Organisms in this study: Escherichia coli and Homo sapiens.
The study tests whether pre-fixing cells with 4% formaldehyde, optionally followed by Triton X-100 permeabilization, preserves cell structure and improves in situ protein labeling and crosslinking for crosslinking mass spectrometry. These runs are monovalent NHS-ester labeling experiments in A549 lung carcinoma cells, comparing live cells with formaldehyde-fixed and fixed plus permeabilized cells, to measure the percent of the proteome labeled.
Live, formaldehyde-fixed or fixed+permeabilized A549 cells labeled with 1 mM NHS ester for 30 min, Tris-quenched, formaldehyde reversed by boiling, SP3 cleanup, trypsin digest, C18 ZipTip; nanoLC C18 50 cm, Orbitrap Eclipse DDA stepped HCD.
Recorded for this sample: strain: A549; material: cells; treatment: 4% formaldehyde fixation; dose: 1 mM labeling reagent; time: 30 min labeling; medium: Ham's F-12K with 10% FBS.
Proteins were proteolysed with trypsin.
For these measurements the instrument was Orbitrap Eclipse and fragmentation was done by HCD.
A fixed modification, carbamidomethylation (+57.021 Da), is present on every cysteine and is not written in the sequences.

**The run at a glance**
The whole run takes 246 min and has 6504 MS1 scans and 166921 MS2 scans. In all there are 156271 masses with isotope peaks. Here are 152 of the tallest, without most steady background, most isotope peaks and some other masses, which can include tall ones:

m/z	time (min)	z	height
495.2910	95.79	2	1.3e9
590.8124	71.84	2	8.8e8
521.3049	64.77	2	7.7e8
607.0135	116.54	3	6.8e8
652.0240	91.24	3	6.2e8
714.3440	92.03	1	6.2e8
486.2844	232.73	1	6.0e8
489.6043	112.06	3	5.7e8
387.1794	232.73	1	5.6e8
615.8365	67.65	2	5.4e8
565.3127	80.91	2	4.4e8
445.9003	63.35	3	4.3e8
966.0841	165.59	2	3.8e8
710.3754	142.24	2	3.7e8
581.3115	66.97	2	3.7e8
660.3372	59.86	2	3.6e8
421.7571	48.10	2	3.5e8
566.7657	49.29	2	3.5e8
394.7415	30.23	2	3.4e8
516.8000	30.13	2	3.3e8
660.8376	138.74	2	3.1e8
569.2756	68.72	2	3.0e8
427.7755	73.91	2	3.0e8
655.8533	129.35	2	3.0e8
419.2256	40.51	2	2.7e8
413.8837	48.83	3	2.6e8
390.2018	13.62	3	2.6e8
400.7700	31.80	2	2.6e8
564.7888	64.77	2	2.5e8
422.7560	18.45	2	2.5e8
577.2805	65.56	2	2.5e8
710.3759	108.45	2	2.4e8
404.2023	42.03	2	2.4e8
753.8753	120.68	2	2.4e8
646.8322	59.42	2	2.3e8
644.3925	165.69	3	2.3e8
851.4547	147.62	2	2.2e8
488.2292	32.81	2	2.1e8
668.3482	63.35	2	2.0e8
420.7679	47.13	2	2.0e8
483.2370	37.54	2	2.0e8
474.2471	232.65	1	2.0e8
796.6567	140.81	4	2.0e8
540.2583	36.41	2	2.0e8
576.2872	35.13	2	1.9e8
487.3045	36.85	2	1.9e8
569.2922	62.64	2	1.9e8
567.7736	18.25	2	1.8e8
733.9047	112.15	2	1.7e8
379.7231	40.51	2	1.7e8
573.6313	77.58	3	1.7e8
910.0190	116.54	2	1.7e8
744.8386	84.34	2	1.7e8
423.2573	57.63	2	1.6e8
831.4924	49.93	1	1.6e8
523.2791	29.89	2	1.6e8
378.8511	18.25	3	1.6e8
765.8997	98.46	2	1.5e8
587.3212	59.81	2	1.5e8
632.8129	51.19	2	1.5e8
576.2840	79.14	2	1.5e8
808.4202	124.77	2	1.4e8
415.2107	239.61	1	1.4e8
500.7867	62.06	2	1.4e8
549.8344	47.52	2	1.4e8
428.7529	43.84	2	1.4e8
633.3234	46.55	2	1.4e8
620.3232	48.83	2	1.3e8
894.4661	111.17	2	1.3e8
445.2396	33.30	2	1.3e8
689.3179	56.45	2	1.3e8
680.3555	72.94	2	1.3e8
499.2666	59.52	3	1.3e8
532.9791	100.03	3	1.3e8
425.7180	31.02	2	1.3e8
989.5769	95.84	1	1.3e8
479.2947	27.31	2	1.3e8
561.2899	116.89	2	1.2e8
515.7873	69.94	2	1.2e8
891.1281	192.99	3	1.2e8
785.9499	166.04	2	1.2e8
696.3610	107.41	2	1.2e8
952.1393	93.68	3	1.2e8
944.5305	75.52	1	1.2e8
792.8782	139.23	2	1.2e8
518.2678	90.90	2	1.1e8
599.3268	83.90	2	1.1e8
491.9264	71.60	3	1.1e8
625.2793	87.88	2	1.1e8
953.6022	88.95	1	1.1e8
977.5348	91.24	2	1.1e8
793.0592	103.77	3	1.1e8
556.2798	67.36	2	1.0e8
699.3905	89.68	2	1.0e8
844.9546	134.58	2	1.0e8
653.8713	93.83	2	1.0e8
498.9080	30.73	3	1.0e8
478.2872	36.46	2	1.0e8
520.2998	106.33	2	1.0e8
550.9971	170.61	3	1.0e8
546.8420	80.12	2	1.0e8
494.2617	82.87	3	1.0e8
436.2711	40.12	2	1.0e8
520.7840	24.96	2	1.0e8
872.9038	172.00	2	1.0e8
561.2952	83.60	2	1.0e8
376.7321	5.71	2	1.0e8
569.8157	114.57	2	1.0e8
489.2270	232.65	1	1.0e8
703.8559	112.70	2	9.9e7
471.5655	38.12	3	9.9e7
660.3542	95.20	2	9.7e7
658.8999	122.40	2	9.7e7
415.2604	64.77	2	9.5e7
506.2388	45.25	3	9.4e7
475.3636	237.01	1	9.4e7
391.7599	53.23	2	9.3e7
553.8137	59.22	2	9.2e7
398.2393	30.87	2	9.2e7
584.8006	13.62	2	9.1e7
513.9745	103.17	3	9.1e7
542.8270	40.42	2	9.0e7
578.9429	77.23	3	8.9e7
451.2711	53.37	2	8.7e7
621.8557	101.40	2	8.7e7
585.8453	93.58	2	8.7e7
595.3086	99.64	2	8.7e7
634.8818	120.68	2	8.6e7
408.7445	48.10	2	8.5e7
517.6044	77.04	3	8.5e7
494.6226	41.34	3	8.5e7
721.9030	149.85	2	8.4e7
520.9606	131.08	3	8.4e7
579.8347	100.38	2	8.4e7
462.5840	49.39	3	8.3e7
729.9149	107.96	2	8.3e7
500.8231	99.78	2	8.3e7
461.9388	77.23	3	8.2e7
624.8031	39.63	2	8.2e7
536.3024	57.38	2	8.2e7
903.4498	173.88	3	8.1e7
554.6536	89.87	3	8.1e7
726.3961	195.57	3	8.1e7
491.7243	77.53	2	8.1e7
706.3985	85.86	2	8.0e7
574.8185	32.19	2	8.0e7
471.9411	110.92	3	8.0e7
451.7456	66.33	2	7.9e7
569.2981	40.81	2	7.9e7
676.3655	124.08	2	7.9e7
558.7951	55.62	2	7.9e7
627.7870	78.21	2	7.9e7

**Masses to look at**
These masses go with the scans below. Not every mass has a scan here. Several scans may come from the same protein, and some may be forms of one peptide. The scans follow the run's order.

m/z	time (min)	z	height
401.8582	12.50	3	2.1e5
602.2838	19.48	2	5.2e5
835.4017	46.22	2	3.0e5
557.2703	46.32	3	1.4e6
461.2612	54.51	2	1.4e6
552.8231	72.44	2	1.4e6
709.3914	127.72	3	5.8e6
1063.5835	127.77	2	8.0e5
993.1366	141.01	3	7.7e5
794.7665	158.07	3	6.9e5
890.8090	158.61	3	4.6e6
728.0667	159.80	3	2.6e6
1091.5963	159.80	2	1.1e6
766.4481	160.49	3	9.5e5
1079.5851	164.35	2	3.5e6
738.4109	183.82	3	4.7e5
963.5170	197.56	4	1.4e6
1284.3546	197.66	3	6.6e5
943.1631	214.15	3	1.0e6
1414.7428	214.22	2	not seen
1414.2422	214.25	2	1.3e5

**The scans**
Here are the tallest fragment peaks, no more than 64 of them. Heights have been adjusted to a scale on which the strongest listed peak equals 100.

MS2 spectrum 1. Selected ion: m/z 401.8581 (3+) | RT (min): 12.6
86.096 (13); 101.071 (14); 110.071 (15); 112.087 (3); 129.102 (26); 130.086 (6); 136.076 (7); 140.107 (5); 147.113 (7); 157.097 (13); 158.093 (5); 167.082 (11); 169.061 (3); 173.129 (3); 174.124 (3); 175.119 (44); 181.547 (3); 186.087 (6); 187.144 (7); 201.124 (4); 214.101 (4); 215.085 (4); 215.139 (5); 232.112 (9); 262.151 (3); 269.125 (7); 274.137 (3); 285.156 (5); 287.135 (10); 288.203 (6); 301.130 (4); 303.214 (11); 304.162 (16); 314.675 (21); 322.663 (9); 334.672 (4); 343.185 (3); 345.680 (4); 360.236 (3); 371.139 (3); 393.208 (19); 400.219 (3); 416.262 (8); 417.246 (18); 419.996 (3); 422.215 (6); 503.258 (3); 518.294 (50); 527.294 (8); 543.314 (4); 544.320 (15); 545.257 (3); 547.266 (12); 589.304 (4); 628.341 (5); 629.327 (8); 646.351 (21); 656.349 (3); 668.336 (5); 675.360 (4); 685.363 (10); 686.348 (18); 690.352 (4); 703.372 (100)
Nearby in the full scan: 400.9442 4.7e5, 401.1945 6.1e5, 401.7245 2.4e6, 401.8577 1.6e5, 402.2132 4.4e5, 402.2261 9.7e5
Assignment: QQEQADSLER (fairly confident)
Protein: Nuclear mitotic apparatus protein 1 (NUMA1, Q14980)
What each peak is: immonium L/I = 86.096 | a1 = 101.071 | immonium R-17 = 112.087 | y1-17 = 158.093 | y1 = 175.119 | y2-17 = 287.135 | y2 = 304.162 | y3-17 = 400.219 | y3 = 417.246
Apparently also in the isolation window: VGQTIER, 2+, precursor 401.72. Ions: b2 = 157.097 | b3 = 285.156 | y4 = 518.294 | y5 = 646.351 | y6 = 703.372

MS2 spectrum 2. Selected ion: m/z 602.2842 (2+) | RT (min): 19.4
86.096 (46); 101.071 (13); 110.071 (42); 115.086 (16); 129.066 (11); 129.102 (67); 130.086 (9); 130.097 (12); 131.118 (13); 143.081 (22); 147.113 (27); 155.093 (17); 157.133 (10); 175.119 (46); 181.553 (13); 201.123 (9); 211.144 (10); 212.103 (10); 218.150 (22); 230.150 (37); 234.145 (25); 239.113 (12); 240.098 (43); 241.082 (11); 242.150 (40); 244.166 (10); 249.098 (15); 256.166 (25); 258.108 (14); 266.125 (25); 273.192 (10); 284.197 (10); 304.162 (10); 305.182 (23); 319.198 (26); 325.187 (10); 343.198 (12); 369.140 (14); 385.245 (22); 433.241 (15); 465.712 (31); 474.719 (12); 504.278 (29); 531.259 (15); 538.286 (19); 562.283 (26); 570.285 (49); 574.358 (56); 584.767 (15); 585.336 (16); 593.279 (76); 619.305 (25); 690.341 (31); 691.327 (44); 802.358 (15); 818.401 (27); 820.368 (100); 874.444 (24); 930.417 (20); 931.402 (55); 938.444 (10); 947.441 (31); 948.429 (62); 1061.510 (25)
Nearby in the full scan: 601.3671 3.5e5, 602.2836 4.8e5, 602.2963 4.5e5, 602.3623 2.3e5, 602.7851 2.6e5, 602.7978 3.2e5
Assignment: QQEQADSLER (confident)
Protein: Nuclear mitotic apparatus protein 1 (NUMA1, Q14980)
What each peak is: immonium L/I = 86.096 | a1 = 101.071 | y1 = 175.119 | b2-18 = 239.113 | b2-17 = 240.098 | y2 = 304.162 | b3-17 = 369.140 | y8-17^2 = 465.712 | y4 = 504.278 | p-18^2 = 593.279 | y5 = 619.305 | y6 = 690.341 | y7 = 818.401 | y8-17 = 930.417 | y8 = 947.441
Apparently also in the isolation window: AALQEEEQASK, 2+, precursor 602.30. Ions: b2 = 143.081 | y1 = 147.113 | y2 = 234.145 | b3 = 256.166 | y3 = 305.182 | y4 = 433.241 | y5 = 562.283 | y6 = 691.327 | y7 = 820.368 | y8 = 948.429 | y9 = 1061.510

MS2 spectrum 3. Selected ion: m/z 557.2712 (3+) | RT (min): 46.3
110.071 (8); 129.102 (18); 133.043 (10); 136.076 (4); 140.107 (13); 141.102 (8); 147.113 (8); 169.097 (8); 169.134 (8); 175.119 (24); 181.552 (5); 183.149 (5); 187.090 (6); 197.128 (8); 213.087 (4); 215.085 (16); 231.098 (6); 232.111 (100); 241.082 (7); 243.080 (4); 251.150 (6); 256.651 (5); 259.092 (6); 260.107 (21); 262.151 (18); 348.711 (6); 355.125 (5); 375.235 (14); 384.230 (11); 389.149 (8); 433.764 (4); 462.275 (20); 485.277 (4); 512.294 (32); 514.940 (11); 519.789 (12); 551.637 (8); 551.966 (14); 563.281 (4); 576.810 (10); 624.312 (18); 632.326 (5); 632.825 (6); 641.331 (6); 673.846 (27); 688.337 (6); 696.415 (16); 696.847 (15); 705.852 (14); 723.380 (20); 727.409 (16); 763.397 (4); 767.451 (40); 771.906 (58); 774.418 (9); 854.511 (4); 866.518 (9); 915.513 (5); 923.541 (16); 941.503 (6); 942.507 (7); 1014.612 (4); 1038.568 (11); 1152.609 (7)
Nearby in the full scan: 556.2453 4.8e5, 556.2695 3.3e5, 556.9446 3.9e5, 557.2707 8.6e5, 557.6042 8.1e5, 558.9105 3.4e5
Assignment: CVEENN[+0.9840]GVAK[+56.0262]HISR (fairly confident)
Protein: Neutral amino acid transporter B(0) (SLC1A5, Q15758)
What each peak is: immonium H = 110.071 | a1 = 133.043 | y1 = 175.119 | int EE-28 = 231.098 | a2 = 232.111 | int EE-18 = 241.082 | int HI = 251.150 | y4^2 = 256.651 | int EE = 259.092 | b2 = 260.107 | y2 = 262.151 | y5^2 = 348.711 | y3 = 375.235 | y6^2 = 384.230 | b3 = 389.149 | y7^2 = 433.764 | y8^2 = 462.275 | y4 = 512.294 | y9^2 = 519.789 | y10^2 = 576.810 | y11-18^2 = 632.326 | y11-18^2 isotope = 632.825 | y11^2 = 641.331 | y5 = 696.415 | y12-18^2 = 696.847 | y12^2 = 705.852 | y6 = 767.451 | y7 = 866.518 | y8 = 923.541 | y9 = 1038.568 | y10 = 1152.609

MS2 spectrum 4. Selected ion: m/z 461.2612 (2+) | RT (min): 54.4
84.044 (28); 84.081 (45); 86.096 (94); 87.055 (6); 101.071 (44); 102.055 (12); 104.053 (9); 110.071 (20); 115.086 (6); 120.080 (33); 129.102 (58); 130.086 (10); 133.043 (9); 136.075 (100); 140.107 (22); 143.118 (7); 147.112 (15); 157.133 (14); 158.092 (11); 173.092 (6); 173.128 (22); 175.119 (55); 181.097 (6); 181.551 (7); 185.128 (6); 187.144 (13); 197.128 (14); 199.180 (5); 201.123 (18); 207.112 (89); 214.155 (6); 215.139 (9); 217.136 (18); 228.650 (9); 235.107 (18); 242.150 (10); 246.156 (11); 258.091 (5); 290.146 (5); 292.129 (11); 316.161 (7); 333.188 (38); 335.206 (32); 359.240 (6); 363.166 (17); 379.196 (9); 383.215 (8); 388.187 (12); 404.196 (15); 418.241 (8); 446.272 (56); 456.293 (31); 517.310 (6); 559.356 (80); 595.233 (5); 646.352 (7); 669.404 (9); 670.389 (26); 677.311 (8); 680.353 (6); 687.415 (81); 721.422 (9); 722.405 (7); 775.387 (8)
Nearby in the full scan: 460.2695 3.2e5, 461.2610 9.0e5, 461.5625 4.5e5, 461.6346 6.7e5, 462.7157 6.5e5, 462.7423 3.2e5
Assignment: AYQLLSAR (confident)
Protein: Solute carrier family 52, riboflavin transporter, member 2 (SLC52A2, Q9HAB3)
What each peak is: immonium Q-17 = 84.044 | immonium L/I = 86.096 | immonium Q = 101.071 | immonium Y = 136.075 | y1-17 = 158.092 | int LS-28 = 173.128 | y1 = 175.119 | int LS = 201.123 | a2 = 207.112 | int QL-28 = 214.155 | b2 = 235.107 | int QL = 242.150 | y2 = 246.156 | int YQ = 292.129 | y3-17 = 316.161 | y3 = 333.188 | y6-18^2 = 335.206 | b3 = 363.166 | y4 = 446.272 | y5 = 559.356 | y6-18 = 669.404 | y6-17 = 670.389 | y6 = 687.415

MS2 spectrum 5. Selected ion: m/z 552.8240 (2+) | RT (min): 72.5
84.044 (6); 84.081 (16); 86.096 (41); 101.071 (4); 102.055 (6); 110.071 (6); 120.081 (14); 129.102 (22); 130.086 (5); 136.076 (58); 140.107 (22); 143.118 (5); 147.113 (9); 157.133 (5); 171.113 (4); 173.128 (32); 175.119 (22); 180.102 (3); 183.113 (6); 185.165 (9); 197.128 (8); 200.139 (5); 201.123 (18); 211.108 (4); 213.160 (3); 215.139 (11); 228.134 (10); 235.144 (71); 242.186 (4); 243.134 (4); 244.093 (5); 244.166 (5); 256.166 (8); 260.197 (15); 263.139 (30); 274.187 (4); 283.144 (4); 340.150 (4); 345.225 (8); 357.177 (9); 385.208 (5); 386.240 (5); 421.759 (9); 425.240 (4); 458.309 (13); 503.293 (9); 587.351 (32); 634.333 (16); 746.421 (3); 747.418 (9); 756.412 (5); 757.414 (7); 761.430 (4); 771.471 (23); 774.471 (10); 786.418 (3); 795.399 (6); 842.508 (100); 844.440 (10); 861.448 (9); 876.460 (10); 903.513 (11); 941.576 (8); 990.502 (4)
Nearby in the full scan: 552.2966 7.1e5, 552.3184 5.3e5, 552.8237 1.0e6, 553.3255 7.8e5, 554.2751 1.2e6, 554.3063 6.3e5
Assignment: YVAK[+56.0262]ELAVR (fairly confident)
Protein: Delta(14)-sterol reductase LBR (LBR, Q14739)
What each peak is: immonium E-18 = 84.044 | immonium L/I = 86.096 | immonium E = 102.055 | immonium Y = 136.076 | int VA-28 = 143.118 | int VA = 171.113 | y1 = 175.119 | int EL-28 = 215.139 | a2 = 235.144 | int EL = 243.134 | int AK[+56.0262] = 256.166 | b2 = 263.139 | y2 = 274.187 | y3 = 345.225 | int AK[+56.0262]E = 385.208 | y6^2 = 386.240 | y7^2 = 421.759 | y4 = 458.309 | y5 = 587.351 | y6 = 771.471 | y7 = 842.508 | y8 = 941.576

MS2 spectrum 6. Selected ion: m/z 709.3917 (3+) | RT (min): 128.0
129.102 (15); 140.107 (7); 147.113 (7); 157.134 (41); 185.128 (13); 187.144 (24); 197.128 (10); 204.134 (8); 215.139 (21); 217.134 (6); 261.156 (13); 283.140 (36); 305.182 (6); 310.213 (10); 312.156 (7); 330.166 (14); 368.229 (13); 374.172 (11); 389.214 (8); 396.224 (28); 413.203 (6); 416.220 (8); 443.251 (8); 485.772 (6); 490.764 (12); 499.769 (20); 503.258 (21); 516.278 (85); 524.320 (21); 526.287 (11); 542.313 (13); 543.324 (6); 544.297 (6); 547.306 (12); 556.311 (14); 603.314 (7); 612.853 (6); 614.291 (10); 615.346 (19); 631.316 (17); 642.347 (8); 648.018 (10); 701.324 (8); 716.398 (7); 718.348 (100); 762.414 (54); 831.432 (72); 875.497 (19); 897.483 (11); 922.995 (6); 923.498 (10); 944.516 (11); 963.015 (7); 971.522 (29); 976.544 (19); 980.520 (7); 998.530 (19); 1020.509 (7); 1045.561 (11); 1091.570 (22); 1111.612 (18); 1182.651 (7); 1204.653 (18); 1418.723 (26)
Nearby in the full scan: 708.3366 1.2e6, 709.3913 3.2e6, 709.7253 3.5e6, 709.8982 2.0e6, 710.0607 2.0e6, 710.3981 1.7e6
Assignment: ALPGQLKPFETLLSQNQGGK (confident)
Protein: Glutathione S-transferase P (GSTP1, P09211)
What each peak is: y1-18 = 129.102 | y1 = 147.113 | a2 = 157.134 | b2 = 185.128 | y2 = 204.134 | y3 = 261.156 | int PGQ = 283.140 | int PFE = 374.172 | y4 = 389.214 | int LPGQ = 396.224 | y8^2 = 416.220 | y5 = 503.258 | int PGQLK = 524.320 | y6-17 = 614.291 | y6 = 631.316 | y18^3 = 648.018 | y7-17 = 701.324 | y7 = 718.348 | y8 = 831.432 | y17^2 = 922.995 | y17^2 isotope = 923.498 | y9 = 944.516 | y18-17^2 = 963.015 | y18^2 = 971.522 | y10 = 1045.561 | b11 = 1182.651 | y13 = 1418.723
Apparently also in the isolation window: LTLDTIFVPNTGK, 2+, precursor 709.90. Ions: b2 = 215.139 | y3 = 305.182 | b4 = 443.251 | y5 = 516.278 | b5 = 544.297 | y6 = 615.346 | y7 = 762.414 | y8 = 875.497 | y9 = 976.544 | y10 = 1091.570 | y11 = 1204.653

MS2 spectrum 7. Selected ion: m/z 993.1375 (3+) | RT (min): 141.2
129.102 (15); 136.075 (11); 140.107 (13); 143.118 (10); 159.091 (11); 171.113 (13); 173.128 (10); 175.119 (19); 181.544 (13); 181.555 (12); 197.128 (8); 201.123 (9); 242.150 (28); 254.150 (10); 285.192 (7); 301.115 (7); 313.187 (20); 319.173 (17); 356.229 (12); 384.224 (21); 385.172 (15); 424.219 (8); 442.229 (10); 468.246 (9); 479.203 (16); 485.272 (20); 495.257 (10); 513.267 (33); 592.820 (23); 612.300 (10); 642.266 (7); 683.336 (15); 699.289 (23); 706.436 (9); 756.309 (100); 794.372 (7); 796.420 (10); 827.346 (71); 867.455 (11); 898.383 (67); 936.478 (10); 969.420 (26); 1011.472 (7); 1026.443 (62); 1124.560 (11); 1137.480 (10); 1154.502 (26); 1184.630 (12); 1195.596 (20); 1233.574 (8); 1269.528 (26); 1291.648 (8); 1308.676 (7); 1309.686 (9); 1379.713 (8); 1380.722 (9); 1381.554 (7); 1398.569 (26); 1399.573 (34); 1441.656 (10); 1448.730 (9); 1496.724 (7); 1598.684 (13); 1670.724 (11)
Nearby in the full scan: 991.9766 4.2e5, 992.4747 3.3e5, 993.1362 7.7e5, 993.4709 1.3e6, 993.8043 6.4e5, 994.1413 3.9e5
Assignment: GLAAAEPTAN[+0.9840]GGLALASIEDQGAAAGGYCGSR (fairly confident)
Protein: Neutral amino acid transporter B(0) (SLC1A5, Q15758)
What each peak is: immonium Y = 136.075 | a2 = 143.118 | b2 = 171.113 | int SI-28 = 173.128 | y1 = 175.119 | int SI = 201.123 | b3 = 242.150 | a4 = 285.192 | int DQG = 301.115 | b4 = 313.187 | y3 = 319.173 | a5 = 356.229 | b5 = 384.224 | int PTAN[+0.9840] = 385.172 | y4 = 479.203 | a6 = 485.272 | b6-18 = 495.257 | b6 = 513.267 | y5 = 642.266 | y6 = 699.289 | y7 = 756.309 | y8 = 827.346 | y9 = 898.383 | y10 = 969.420 | b12 = 1011.472 | y11 = 1026.443 | b13 = 1124.560 | y12-17 = 1137.480 | y12 = 1154.502 | b14 = 1195.596 | y13 = 1269.528 | b15-17 = 1291.648 | b15 = 1308.676 | b15 isotope = 1309.686 | b16 = 1379.713 | b16 isotope = 1380.722 | y14-17 = 1381.554 | y14 = 1398.569 | y14 isotope = 1399.573 | b17-18 = 1448.730 | y16 = 1598.684

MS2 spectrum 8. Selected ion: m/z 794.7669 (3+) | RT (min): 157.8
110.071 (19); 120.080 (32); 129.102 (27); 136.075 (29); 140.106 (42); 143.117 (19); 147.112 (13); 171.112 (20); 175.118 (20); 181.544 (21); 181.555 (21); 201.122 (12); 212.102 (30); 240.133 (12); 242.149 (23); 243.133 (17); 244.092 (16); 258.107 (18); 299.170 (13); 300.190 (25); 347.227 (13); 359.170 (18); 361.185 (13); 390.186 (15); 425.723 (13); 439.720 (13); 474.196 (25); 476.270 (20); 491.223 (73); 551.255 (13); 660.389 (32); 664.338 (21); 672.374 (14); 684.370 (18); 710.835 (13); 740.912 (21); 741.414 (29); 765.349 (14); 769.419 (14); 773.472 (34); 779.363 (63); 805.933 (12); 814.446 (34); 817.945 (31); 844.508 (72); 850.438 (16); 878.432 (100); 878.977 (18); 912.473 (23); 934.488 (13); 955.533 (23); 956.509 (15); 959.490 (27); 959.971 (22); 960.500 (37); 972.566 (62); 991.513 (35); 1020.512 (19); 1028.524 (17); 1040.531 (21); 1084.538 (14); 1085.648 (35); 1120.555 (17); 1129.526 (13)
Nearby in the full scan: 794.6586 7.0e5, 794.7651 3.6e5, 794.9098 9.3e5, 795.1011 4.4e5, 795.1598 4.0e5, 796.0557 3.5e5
Assignment: VAQEKDQLQEQLQALK[+56.0262]ESLK (fairly confident)
Protein: Nuclear mitotic apparatus protein 1 (NUMA1, Q14980)
What each peak is: y1-18 = 129.102 | a2 = 143.117 | y1 = 147.112 | b2 = 171.112 | b3 = 299.170 | y3 = 347.227 | y4 = 476.270 | y5 = 660.389 | y6 = 773.472 | y7 = 844.508 | b8 = 912.473 | y8-17 = 955.533 | y8 = 972.566 | b9 = 1040.531 | y9 = 1085.648

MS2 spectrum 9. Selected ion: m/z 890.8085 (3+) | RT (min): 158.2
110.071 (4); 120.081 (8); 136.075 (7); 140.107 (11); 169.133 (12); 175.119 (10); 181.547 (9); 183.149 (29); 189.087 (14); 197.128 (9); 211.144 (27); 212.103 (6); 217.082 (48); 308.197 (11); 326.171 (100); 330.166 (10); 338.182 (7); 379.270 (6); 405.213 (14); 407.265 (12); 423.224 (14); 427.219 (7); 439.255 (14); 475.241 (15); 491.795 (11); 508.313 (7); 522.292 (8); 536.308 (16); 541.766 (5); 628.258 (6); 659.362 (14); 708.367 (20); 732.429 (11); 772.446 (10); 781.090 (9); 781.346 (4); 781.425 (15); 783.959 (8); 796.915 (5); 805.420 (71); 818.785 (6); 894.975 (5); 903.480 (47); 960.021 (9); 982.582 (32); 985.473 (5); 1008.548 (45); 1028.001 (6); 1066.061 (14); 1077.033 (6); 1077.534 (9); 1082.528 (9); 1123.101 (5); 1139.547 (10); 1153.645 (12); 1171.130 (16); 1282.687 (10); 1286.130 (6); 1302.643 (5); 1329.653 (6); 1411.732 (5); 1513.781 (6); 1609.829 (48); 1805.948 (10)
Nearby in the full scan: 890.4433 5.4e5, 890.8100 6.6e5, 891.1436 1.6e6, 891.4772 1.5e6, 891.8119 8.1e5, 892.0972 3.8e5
Assignment: SELPLDPLPVPTEEGNPLLK[+56.0262]HYR (fairly confident)
Protein: Neutral amino acid transporter B(0) (SLC1A5, Q15758)
What each peak is: immonium H = 110.071 | immonium Y = 136.075 | int PV-28 = 169.133 | y1 = 175.119 | int LP-28 = 183.149 | a2 = 189.087 | int PV = 197.128 | int LP = 211.144 | int NP = 212.103 | b2 = 217.082 | int PLP = 308.197 | int PLD = 326.171 | b3 = 330.166 | y2 = 338.182 | int PLPV = 407.265 | int PLDP = 423.224 | b4 = 427.219 | int LPLD = 439.255 | y3 = 475.241 | y7^2 = 491.795 | b5-18 = 522.292 | int PLDPL = 536.308 | int PTEEGN = 628.258 | y4 = 659.362 | y5 = 772.446 | y20^3 = 781.090 | y20^3 isotope = 781.425 | y13^2 = 805.420 | y21^3 = 818.785 | y15-17^2 = 894.975 | y15^2 = 903.480 | y16^2 = 960.021 | y7 = 982.582 | y17^2 = 1008.548 | y18^2 = 1066.061 | y9 = 1153.645 | y20^2 = 1171.130 | y10 = 1282.687 | y11 = 1411.732 | y13 = 1609.829 | y15 = 1805.948

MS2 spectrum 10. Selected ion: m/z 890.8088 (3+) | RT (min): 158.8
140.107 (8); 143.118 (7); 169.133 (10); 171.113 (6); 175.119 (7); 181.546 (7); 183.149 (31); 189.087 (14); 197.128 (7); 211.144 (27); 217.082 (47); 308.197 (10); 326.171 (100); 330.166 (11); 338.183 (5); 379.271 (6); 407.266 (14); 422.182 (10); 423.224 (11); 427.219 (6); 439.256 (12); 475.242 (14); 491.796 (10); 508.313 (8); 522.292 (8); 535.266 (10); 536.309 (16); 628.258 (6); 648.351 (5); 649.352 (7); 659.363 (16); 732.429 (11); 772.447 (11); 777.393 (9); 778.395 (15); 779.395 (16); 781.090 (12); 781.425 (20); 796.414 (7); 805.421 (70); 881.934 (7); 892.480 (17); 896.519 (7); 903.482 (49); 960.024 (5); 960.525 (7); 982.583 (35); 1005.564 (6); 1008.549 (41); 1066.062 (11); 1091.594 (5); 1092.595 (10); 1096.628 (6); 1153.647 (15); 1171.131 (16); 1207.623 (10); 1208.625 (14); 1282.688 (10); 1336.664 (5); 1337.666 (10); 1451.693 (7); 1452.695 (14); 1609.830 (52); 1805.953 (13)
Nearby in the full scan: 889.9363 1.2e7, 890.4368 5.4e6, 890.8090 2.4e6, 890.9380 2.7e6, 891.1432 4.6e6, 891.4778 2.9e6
Same precursor as scan 9. Recurring here: that scan's y13^2, y15, y15^2, y16^2, y17^2, y18^2, y20^2 and y20^3.
Assignment: SELPLDPLPVPTEEGNPLLK[+56.0262]HYR (fairly confident)
Protein: Neutral amino acid transporter B(0) (SLC1A5, Q15758)
What each peak is: int PV-28 = 169.133 | y1 = 175.119 | int LP-28 = 183.149 | a2 = 189.087 | int PV = 197.128 | int LP = 211.144 | b2 = 217.082 | int PLP = 308.197 | int PLD = 326.171 | b3 = 330.166 | y2 = 338.183 | int PLPV = 407.266 | int PLDP = 423.224 | b4 = 427.219 | int LPLD = 439.256 | y3 = 475.242 | y7^2 = 491.796 | b5-18 = 522.292 | int PLDPL = 536.309 | int PTEEGN = 628.258 | y4 = 659.363 | y5 = 772.447 | y20^3 = 781.090 | y20^3 isotope = 781.425 | y13-18^2 = 796.414 | y13^2 = 805.421 | y15^2 = 903.482 | y16^2 = 960.024 | y16^2 isotope = 960.525 | y7 = 982.583 | y17^2 = 1008.549 | y18^2 = 1066.062 | y8 = 1096.628 | y9 = 1153.647 | y20^2 = 1171.131 | y10 = 1282.688 | y13 = 1609.830 | y15 = 1805.953

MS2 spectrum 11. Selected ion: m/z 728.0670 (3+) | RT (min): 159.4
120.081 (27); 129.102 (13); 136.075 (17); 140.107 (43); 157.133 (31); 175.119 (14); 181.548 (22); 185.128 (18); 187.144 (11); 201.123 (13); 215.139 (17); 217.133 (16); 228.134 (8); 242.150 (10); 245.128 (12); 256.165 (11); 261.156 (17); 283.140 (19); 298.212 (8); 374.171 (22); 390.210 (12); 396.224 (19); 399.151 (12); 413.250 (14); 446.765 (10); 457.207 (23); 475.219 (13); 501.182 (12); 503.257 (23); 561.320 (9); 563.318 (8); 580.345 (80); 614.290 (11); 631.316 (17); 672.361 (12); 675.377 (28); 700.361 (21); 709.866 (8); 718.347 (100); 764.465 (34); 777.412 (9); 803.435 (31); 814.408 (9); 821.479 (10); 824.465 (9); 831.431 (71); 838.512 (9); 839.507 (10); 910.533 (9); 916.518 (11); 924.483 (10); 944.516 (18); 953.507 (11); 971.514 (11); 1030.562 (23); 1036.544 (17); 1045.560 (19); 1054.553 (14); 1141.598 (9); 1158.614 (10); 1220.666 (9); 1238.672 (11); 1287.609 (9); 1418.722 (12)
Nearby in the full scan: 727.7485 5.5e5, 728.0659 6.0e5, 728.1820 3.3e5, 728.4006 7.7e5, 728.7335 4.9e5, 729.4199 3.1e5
Relative to scan 6, this peptide measures about 56.03 Da heavier. Recurring here: that scan's y3, y5, y6, y7, y8, y9, y10 and y13. Moved by the same mass: scan 6's b11 to 1238.672.
Assignment: ALPGQLK[+56.0262]PFETLLSQNQGGK (fairly confident)
Protein: Glutathione S-transferase P (GSTP1, P09211)
What each peak is: immonium F = 120.081 | y1-18 = 129.102 | a2 = 157.133 | b2 = 185.128 | int TL-28 = 187.144 | int LS = 201.123 | int TL = 215.139 | int PF-28 = 217.133 | int QL = 242.150 | int PF = 245.128 | y3 = 261.156 | int PGQ = 283.140 | int LK[+56.0262] = 298.212 | int PFE = 374.171 | int LPGQ = 396.224 | int PFET = 475.219 | y5 = 503.257 | b6-17 = 563.318 | b6 = 580.345 | y6-17 = 614.290 | y6 = 631.316 | y13^2 = 709.866 | y7 = 718.347 | b7 = 764.465 | y8-17 = 814.408 | y8 = 831.431 | y9 = 944.516 | y10 = 1045.560 | b11-18 = 1220.666 | b11 = 1238.672 | y13 = 1418.722

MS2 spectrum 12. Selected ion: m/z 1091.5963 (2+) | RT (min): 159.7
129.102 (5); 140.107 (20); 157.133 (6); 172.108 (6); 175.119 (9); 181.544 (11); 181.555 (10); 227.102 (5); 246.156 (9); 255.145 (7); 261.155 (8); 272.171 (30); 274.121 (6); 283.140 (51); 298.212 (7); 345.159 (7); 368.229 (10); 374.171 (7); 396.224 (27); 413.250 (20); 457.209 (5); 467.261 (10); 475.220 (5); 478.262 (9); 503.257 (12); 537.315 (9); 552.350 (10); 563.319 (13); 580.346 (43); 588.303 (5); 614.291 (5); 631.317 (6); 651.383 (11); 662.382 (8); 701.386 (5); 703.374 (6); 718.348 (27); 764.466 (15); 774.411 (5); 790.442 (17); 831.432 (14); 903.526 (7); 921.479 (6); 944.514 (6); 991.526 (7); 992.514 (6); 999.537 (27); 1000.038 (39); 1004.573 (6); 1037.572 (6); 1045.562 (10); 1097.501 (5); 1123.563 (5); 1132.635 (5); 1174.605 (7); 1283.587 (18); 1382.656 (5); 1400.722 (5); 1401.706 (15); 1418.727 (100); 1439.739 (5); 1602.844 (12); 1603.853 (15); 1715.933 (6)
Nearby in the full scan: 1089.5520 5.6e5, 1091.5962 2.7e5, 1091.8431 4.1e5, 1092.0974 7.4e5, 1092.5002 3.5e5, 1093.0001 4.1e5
Same neutral mass as scan 11, at another charge and at about the same time. The peaks in common include that scan's y3, y5, y6, y7, y8, y9, y10 and y13.
Assignment: ALPGQLK[+56.0262]PFETLLSQNQGGK (fairly confident)
Protein: Glutathione S-transferase P (GSTP1, P09211)
What each peak is: y1-18 = 129.102 | a2 = 157.133 | y3 = 261.155 | int PGQ = 283.140 | int LK[+56.0262] = 298.212 | int PFE = 374.171 | int LPGQ = 396.224 | b5 = 467.261 | int PFET = 475.220 | y5 = 503.257 | a6 = 552.350 | b6-17 = 563.319 | b6 = 580.346 | int PFETL = 588.303 | y6-17 = 614.291 | y6 = 631.317 | int PFETLL = 701.386 | y7 = 718.348 | b7 = 764.466 | y8 = 831.432 | y9 = 944.514 | y18^2 = 999.537 | y18^2 isotope = 1000.038 | y10 = 1045.562 | y11 = 1174.605 | y13-18 = 1400.722 | y13-17 = 1401.706 | y13 = 1418.727 | y14 = 1602.844 | y14 isotope = 1603.853 | y15 = 1715.933

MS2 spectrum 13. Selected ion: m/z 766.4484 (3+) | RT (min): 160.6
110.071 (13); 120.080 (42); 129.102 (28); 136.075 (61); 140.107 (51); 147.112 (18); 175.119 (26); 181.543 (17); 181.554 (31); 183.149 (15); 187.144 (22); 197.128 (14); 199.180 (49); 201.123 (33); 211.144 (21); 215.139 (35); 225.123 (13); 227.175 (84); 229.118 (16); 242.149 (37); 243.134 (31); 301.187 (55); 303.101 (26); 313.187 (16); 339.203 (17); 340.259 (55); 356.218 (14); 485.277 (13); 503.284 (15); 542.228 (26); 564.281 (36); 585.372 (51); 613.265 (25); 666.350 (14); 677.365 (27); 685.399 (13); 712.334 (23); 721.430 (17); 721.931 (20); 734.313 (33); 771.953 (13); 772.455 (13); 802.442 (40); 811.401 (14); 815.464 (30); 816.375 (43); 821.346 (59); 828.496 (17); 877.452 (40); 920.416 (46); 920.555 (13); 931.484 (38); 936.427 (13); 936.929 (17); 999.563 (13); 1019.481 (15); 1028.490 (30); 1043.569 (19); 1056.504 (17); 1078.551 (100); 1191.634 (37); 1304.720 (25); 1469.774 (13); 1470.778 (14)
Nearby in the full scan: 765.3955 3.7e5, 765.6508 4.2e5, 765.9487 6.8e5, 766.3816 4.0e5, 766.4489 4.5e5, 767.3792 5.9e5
Assignment: EVEVK[+56.0262]LTPLILKPFGNSISR at M+1 (tentative)
Protein: Delta(14)-sterol reductase LBR (LBR, Q14739), if the peptide is right
What each peak is: immonium F = 120.080 | y1 = 175.119 | a2 = 201.123 | b2 = 229.118 | y13^2 = 721.430 | y13^2 isotope = 721.931 | y14^2 = 771.953 | y14^2 isotope = 772.455 | y15^2 = 828.496 | y8 = 877.452 | y16^2 = 920.555

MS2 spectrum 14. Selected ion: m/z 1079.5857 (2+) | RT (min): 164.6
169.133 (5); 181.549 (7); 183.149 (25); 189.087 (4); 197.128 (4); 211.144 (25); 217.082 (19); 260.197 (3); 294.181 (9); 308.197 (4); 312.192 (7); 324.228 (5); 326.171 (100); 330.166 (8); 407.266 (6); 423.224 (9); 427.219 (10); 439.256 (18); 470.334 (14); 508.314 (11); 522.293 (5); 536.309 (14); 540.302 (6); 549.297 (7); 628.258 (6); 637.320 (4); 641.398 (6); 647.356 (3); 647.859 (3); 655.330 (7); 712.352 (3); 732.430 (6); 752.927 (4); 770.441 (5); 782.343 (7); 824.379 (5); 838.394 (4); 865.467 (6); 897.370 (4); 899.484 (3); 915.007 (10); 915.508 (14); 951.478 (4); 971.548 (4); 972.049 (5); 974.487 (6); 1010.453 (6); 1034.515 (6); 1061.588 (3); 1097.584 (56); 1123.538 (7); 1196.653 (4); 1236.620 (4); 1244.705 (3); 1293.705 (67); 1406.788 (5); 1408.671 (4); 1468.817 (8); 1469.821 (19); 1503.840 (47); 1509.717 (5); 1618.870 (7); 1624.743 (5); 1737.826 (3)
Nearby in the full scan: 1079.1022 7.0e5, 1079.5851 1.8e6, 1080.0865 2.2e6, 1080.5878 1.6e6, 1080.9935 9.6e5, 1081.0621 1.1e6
Compared with scan 9, the neutral mass is about 512.25 Da lighter. Recurring here: scan 9's b2, b3 and b4. Shifted by that mass: scan 9's y5 to 260.197 (y2 here), y7 to 470.334 (y4 here), y9 to 641.398 (y6 here), y10 to 770.441 (y7 here), y11 to 899.484 (y8 here).
Assignment: SELPLDPLPVPTEEGNPLLK (confident)
Protein: Neutral amino acid transporter B(0) (SLC1A5, Q15758)
What each peak is: int PV-28 = 169.133 | int LP-28 = 183.149 | a2 = 189.087 | int PV = 197.128 | int LP = 211.144 | b2 = 217.082 | y2 = 260.197 | int PVP = 294.181 | int PLP = 308.197 | int LPL = 324.228 | int PLD = 326.171 | b3 = 330.166 | int PLPV = 407.266 | int PLDP = 423.224 | b4 = 427.219 | int LPLD = 439.256 | y4 = 470.334 | b5-18 = 522.293 | int PLDPL = 536.309 | b5 = 540.302 | y10^2 = 549.297 | int PTEEGN = 628.258 | b6-18 = 637.320 | y6 = 641.398 | y12^2 = 647.356 | y12^2 isotope = 647.859 | b6 = 655.330 | y7 = 770.441 | b8 = 865.467 | y8 = 899.484 | y17^2 = 915.007 | y17^2 isotope = 915.508 | y18^2 = 971.548 | y18^2 isotope = 972.049 | b10 = 1061.588 | y10 = 1097.584 | y11 = 1196.653 | y12 = 1293.705 | y13 = 1406.788 | y14 = 1503.840 | y15 = 1618.870
Apparently also in the isolation window: LVPLLDTGDIIIDGGNSEYR, 2+, precursor 1080.56. Ions: y7 = 782.343 | y8 = 897.370 | y9 = 1010.453 | y10 = 1123.538 | y11 = 1236.620 | y13 = 1408.671 | y14 = 1509.717 | y15 = 1624.743 | y16 = 1737.826

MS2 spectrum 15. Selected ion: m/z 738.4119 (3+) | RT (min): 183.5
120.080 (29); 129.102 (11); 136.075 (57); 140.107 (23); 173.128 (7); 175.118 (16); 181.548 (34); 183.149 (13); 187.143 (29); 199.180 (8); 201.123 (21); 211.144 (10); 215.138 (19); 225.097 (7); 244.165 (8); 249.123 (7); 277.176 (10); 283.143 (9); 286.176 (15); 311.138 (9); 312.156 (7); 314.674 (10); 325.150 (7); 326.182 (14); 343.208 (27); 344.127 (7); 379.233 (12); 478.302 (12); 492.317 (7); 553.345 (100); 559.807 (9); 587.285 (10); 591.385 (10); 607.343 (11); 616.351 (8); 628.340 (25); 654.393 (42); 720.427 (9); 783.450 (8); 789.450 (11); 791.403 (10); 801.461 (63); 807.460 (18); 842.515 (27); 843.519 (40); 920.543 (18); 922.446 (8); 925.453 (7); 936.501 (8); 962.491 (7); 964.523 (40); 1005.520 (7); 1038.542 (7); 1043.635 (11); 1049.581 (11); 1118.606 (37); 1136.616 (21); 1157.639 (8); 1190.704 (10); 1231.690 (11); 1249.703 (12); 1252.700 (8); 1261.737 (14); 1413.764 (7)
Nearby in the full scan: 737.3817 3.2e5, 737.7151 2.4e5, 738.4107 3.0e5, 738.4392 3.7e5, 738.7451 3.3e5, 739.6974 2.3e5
Assignment: LPPK[+56.0262]VESLESLYFTPIPAR (tentative)
Protein: Nuclear mitotic apparatus protein 1 (NUMA1, Q14980), if the peptide is right
What each peak is: immonium F = 120.080 | immonium Y = 136.075 | int SL-28 = 173.128 | y1 = 175.118 | a2 = 183.149 | int SL = 201.123 | b2 = 211.144 | int FT = 249.123 | y5^2 = 277.176 | int YF-28 = 283.143 | int YF = 311.138 | y3-17 = 326.182 | y3 = 343.208 | int PPK[+56.0262] = 379.233 | int PPK[+56.0262]V = 478.302 | b4 = 492.317 | y5 = 553.345 | b10-18^2 = 559.807 | b5 = 591.385 | int PPK[+56.0262]VE = 607.343 | b11-18^2 = 616.351 | y6 = 654.393 | b6 = 720.427 | y7-18 = 783.450 | b7-18 = 789.450 | y7 = 801.461 | b7 = 807.460 | b8 = 920.543 | y8 = 964.523 | b9 = 1049.581 | b10-18 = 1118.606 | b10 = 1136.616 | b11-18 = 1231.690 | b11 = 1249.703

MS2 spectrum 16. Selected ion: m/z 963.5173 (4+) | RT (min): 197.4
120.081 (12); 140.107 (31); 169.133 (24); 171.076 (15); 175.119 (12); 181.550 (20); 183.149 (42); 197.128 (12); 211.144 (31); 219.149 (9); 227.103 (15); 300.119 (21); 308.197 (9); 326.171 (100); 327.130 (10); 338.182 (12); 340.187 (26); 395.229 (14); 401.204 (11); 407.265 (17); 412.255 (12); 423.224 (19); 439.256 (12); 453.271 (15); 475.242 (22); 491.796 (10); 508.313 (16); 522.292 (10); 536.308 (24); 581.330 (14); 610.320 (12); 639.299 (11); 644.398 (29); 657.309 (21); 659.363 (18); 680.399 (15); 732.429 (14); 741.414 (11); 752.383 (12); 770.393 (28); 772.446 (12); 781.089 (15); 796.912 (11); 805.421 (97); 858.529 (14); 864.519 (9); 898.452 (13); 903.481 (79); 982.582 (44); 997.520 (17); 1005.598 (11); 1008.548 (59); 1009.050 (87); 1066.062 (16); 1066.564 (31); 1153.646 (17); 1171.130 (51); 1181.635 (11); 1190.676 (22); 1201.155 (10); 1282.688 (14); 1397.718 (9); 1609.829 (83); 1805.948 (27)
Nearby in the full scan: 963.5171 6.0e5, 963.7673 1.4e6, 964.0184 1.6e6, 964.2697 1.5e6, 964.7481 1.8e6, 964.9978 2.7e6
Against scan 10, the neutral mass is about 1180.64 Da heavier. The peaks in common include that scan's y13, y13^2, y15, y15^2, y17^2, y18^2, y20^2 and y20^3. Moved by the same mass: that scan's b2 to 1397.718 (b12 here).
Assignment: STEPELIQVK[+56.0262]SELPLDPLPVPTEEGNPLLK[+56.0262]HYR (fairly confident)
Protein: Neutral amino acid transporter B(0) (SLC1A5, Q15758)
What each peak is: int PV-28 = 169.133 | b2-18 = 171.076 | y1 = 175.119 | int LP-28 = 183.149 | int PV = 197.128 | int LP = 211.144 | int EP = 227.103 | b3-18 = 300.119 | int PLP = 308.197 | int PLD = 326.171 | y2 = 338.182 | int PEL = 340.187 | int PVPT = 395.229 | int K[+56.0262]SE = 401.204 | int PLPV = 407.265 | int QVK[+56.0262] = 412.255 | int PLDP = 423.224 | int LPLD = 439.256 | int PELI = 453.271 | y3 = 475.242 | y7^2 = 491.796 | int PLDPL = 536.308 | int PELIQ = 581.330 | b6-18 = 639.299 | b6 = 657.309 | y4 = 659.363 | int PELIQV = 680.399 | b7-18 = 752.383 | b7 = 770.393 | y5 = 772.446 | y20^3 = 781.089 | y13-17^2 = 796.912 | y13^2 = 805.421 | b8 = 898.452 | y15^2 = 903.481 | y7 = 982.582 | b9 = 997.520 | y17^2 = 1008.548 | y17^2 isotope = 1009.050 | y18^2 = 1066.062 | y18^2 isotope = 1066.564 | y9 = 1153.646 | y20^2 = 1171.130 | b10 = 1181.635 | y10 = 1282.688 | b12 = 1397.718 | y13 = 1609.829 | y15 = 1805.948

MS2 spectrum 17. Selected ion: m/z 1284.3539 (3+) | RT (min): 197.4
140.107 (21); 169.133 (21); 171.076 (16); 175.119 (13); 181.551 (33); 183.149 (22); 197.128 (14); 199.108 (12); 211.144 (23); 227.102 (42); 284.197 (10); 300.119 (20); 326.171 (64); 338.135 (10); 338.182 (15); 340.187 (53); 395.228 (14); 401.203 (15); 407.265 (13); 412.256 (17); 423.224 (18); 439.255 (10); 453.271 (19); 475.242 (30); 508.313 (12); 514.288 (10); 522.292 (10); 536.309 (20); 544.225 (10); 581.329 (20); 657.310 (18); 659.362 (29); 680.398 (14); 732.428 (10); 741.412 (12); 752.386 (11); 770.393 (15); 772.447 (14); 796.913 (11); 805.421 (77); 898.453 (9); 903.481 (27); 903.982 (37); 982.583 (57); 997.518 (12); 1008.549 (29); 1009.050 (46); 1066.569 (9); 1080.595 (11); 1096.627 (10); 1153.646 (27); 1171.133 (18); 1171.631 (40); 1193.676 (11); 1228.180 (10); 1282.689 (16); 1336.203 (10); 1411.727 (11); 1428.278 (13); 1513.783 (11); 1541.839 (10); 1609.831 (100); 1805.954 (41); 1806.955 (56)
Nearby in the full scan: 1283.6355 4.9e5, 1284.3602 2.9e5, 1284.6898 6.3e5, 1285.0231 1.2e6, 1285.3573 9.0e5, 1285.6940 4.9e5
The same neutral mass as scan 16, in a different charge state and at about the same time. Recurring here: scan 16's y9, y10, y13, y13^2, y15, y15^2, y17^2 and y20^2.
Assignment: STEPELIQVK[+56.0262]SELPLDPLPVPTEEGNPLLK[+56.0262]HYR (fairly confident)
Protein: Neutral amino acid transporter B(0) (SLC1A5, Q15758)
What each peak is: int PV-28 = 169.133 | b2-18 = 171.076 | y1 = 175.119 | int LP-28 = 183.149 | int PV = 197.128 | int PT = 199.108 | int LP = 211.144 | int EP = 227.102 | int VK[+56.0262] = 284.197 | b3-18 = 300.119 | int PLD = 326.171 | y2 = 338.182 | int PEL = 340.187 | int PVPT = 395.228 | int K[+56.0262]SE = 401.203 | int PLPV = 407.265 | int QVK[+56.0262] = 412.256 | int PLDP = 423.224 | int LPLD = 439.255 | int PELI = 453.271 | y3 = 475.242 | int K[+56.0262]SEL = 514.288 | int PLDPL = 536.309 | b5 = 544.225 | int PELIQ = 581.329 | b6 = 657.310 | y4 = 659.362 | int PELIQV = 680.398 | b7-18 = 752.386 | b7 = 770.393 | y5 = 772.447 | y13-17^2 = 796.913 | y13^2 = 805.421 | b8 = 898.453 | y15^2 = 903.481 | y15^2 isotope = 903.982 | y7 = 982.583 | b9 = 997.518 | y17^2 = 1008.549 | y17^2 isotope = 1009.050 | y8 = 1096.627 | y9 = 1153.646 | y20^2 = 1171.133 | y20^2 isotope = 1171.631 | y10 = 1282.689 | y11 = 1411.727 | y13 = 1609.831 | y15 = 1805.954 | y15 isotope = 1806.955

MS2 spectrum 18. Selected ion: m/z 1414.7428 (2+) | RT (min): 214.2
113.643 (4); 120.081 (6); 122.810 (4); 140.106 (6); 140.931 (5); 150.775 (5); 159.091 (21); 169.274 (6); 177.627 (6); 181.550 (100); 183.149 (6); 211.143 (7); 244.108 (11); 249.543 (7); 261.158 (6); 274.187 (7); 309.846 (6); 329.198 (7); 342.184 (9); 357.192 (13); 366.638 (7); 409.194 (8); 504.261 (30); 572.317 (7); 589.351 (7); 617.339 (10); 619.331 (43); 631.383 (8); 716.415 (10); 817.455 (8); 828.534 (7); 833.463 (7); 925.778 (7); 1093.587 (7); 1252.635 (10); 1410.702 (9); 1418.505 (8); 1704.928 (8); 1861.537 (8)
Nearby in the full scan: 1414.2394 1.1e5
Assignment: FLWGIVTPLATAFGTSSSSATLPLMMK at M+1 (fairly confident)
Protein: Neutral amino acid transporter B(0) (SLC1A5, Q15758)
What each peak is: immonium F = 120.081 | immonium W = 159.091 | b2 = 261.158 | int PLM = 342.184 | int LWG = 357.192 | y3 = 409.194 | b4 = 504.261 | a5 = 589.351 | b5 = 617.339 | y5 = 619.331 | b6 = 716.415 | b7 = 817.455 | y7 = 833.463 | y12 = 1252.635 | y14 = 1410.702

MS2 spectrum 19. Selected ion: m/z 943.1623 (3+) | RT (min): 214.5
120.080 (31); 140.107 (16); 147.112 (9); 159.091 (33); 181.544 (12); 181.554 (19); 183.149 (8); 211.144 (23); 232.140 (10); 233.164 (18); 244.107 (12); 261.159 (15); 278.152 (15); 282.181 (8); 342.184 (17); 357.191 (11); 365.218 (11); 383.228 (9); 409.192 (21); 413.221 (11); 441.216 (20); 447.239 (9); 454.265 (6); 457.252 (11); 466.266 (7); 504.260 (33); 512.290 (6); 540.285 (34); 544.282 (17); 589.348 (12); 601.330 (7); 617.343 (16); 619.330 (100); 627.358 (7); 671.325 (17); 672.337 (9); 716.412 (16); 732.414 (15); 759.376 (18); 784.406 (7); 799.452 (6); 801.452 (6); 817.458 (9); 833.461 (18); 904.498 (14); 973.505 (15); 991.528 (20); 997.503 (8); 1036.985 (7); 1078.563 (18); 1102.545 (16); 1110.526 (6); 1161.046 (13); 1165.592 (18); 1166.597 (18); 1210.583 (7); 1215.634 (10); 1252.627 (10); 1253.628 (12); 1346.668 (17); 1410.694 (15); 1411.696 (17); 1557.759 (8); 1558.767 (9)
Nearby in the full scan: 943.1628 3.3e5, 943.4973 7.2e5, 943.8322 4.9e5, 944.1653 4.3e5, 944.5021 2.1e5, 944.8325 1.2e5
Assignment: FLWGIVTPLATAFGTSSSSATLPLMMK (confident)
Protein: Neutral amino acid transporter B(0) (SLC1A5, Q15758)
What each peak is: immonium F = 120.080 | y1 = 147.112 | immonium W = 159.091 | int PL-28 = 183.149 | int PL = 211.144 | a2 = 233.164 | int WG = 244.107 | b2 = 261.159 | y2 = 278.152 | int PLA = 282.181 | int PLM = 342.184 | int LWG = 357.191 | int TPLA = 383.228 | y3 = 409.192 | b3 = 447.239 | int PLATA = 454.265 | b4 = 504.260 | a5 = 589.348 | int PLATAF = 601.330 | b5 = 617.343 | y5 = 619.330 | b6 = 716.412 | y6 = 732.414 | b7-18 = 799.452 | b7 = 817.458 | y7 = 833.461 | y8 = 904.498 | y9 = 991.528 | y20-17^2 = 997.503 | y10 = 1078.563 | y11 = 1165.592 | y11 isotope = 1166.597 | y12 = 1252.627 | y12 isotope = 1253.628 | y14 = 1410.694 | y14 isotope = 1411.696 | y15 = 1557.759 | y15 isotope = 1558.767

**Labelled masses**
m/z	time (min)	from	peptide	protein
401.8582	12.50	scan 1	QQEQADSLER	NUMA1
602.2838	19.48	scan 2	QQEQADSLER	NUMA1
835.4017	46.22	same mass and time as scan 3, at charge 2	CVEENN[+0.9840]GVAK[+56.0262]HISR	SLC1A5
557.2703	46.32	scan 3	CVEENN[+0.9840]GVAK[+56.0262]HISR	SLC1A5
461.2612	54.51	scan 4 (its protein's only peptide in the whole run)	AYQLLSAR	SLC52A2 (rests on one peptide)
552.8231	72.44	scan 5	YVAK[+56.0262]ELAVR	LBR
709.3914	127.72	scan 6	ALPGQLKPFETLLSQNQGGK	GSTP1
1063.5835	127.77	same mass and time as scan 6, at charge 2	ALPGQLKPFETLLSQNQGGK	GSTP1
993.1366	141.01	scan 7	GLAAAEPTAN[+0.9840]GGLALASIEDQGAAAGGYCGSR	SLC1A5
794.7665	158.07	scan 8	VAQEKDQLQEQLQALK[+56.0262]ESLK	NUMA1
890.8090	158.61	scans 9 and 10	SELPLDPLPVPTEEGNPLLK[+56.0262]HYR	SLC1A5
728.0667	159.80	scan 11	ALPGQLK[+56.0262]PFETLLSQNQGGK	GSTP1
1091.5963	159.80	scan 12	ALPGQLK[+56.0262]PFETLLSQNQGGK	GSTP1
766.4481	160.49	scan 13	EVEVK[+56.0262]LTPLILKPFGNSISR at M+1 (only a guess)	LBR, if the peptide is right
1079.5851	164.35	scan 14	SELPLDPLPVPTEEGNPLLK	SLC1A5
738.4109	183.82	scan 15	LPPK[+56.0262]VESLESLYFTPIPAR (uncertain)	NUMA1, if the peptide is right
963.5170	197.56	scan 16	STEPELIQVK[+56.0262]SELPLDPLPVPTEEGNPLLK[+56.0262]HYR	SLC1A5
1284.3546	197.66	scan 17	STEPELIQVK[+56.0262]SELPLDPLPVPTEEGNPLLK[+56.0262]HYR	SLC1A5
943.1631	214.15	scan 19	FLWGIVTPLATAFGTSSSSATLPLMMK	SLC1A5
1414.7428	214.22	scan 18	FLWGIVTPLATAFGTSSSSATLPLMMK at M+1	SLC1A5
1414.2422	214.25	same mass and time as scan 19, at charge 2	FLWGIVTPLATAFGTSSSSATLPLMMK	SLC1A5

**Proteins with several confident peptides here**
- Scans 1, 2 and 8: 2 peptides of Nuclear mitotic apparatus protein 1 (NUMA1, Q14980). These scans cover residues 693-712 and 1139-1148 of its 2115 residues. Scan 15 may belong here too.
- Scans 3, 7, 9, 10, 14, 16, 17, 18 and 19: 6 peptides of Neutral amino acid transporter B(0) (SLC1A5, Q15758). These scans cover residues 11-42, 336-376 and 493-525 of its 541 residues.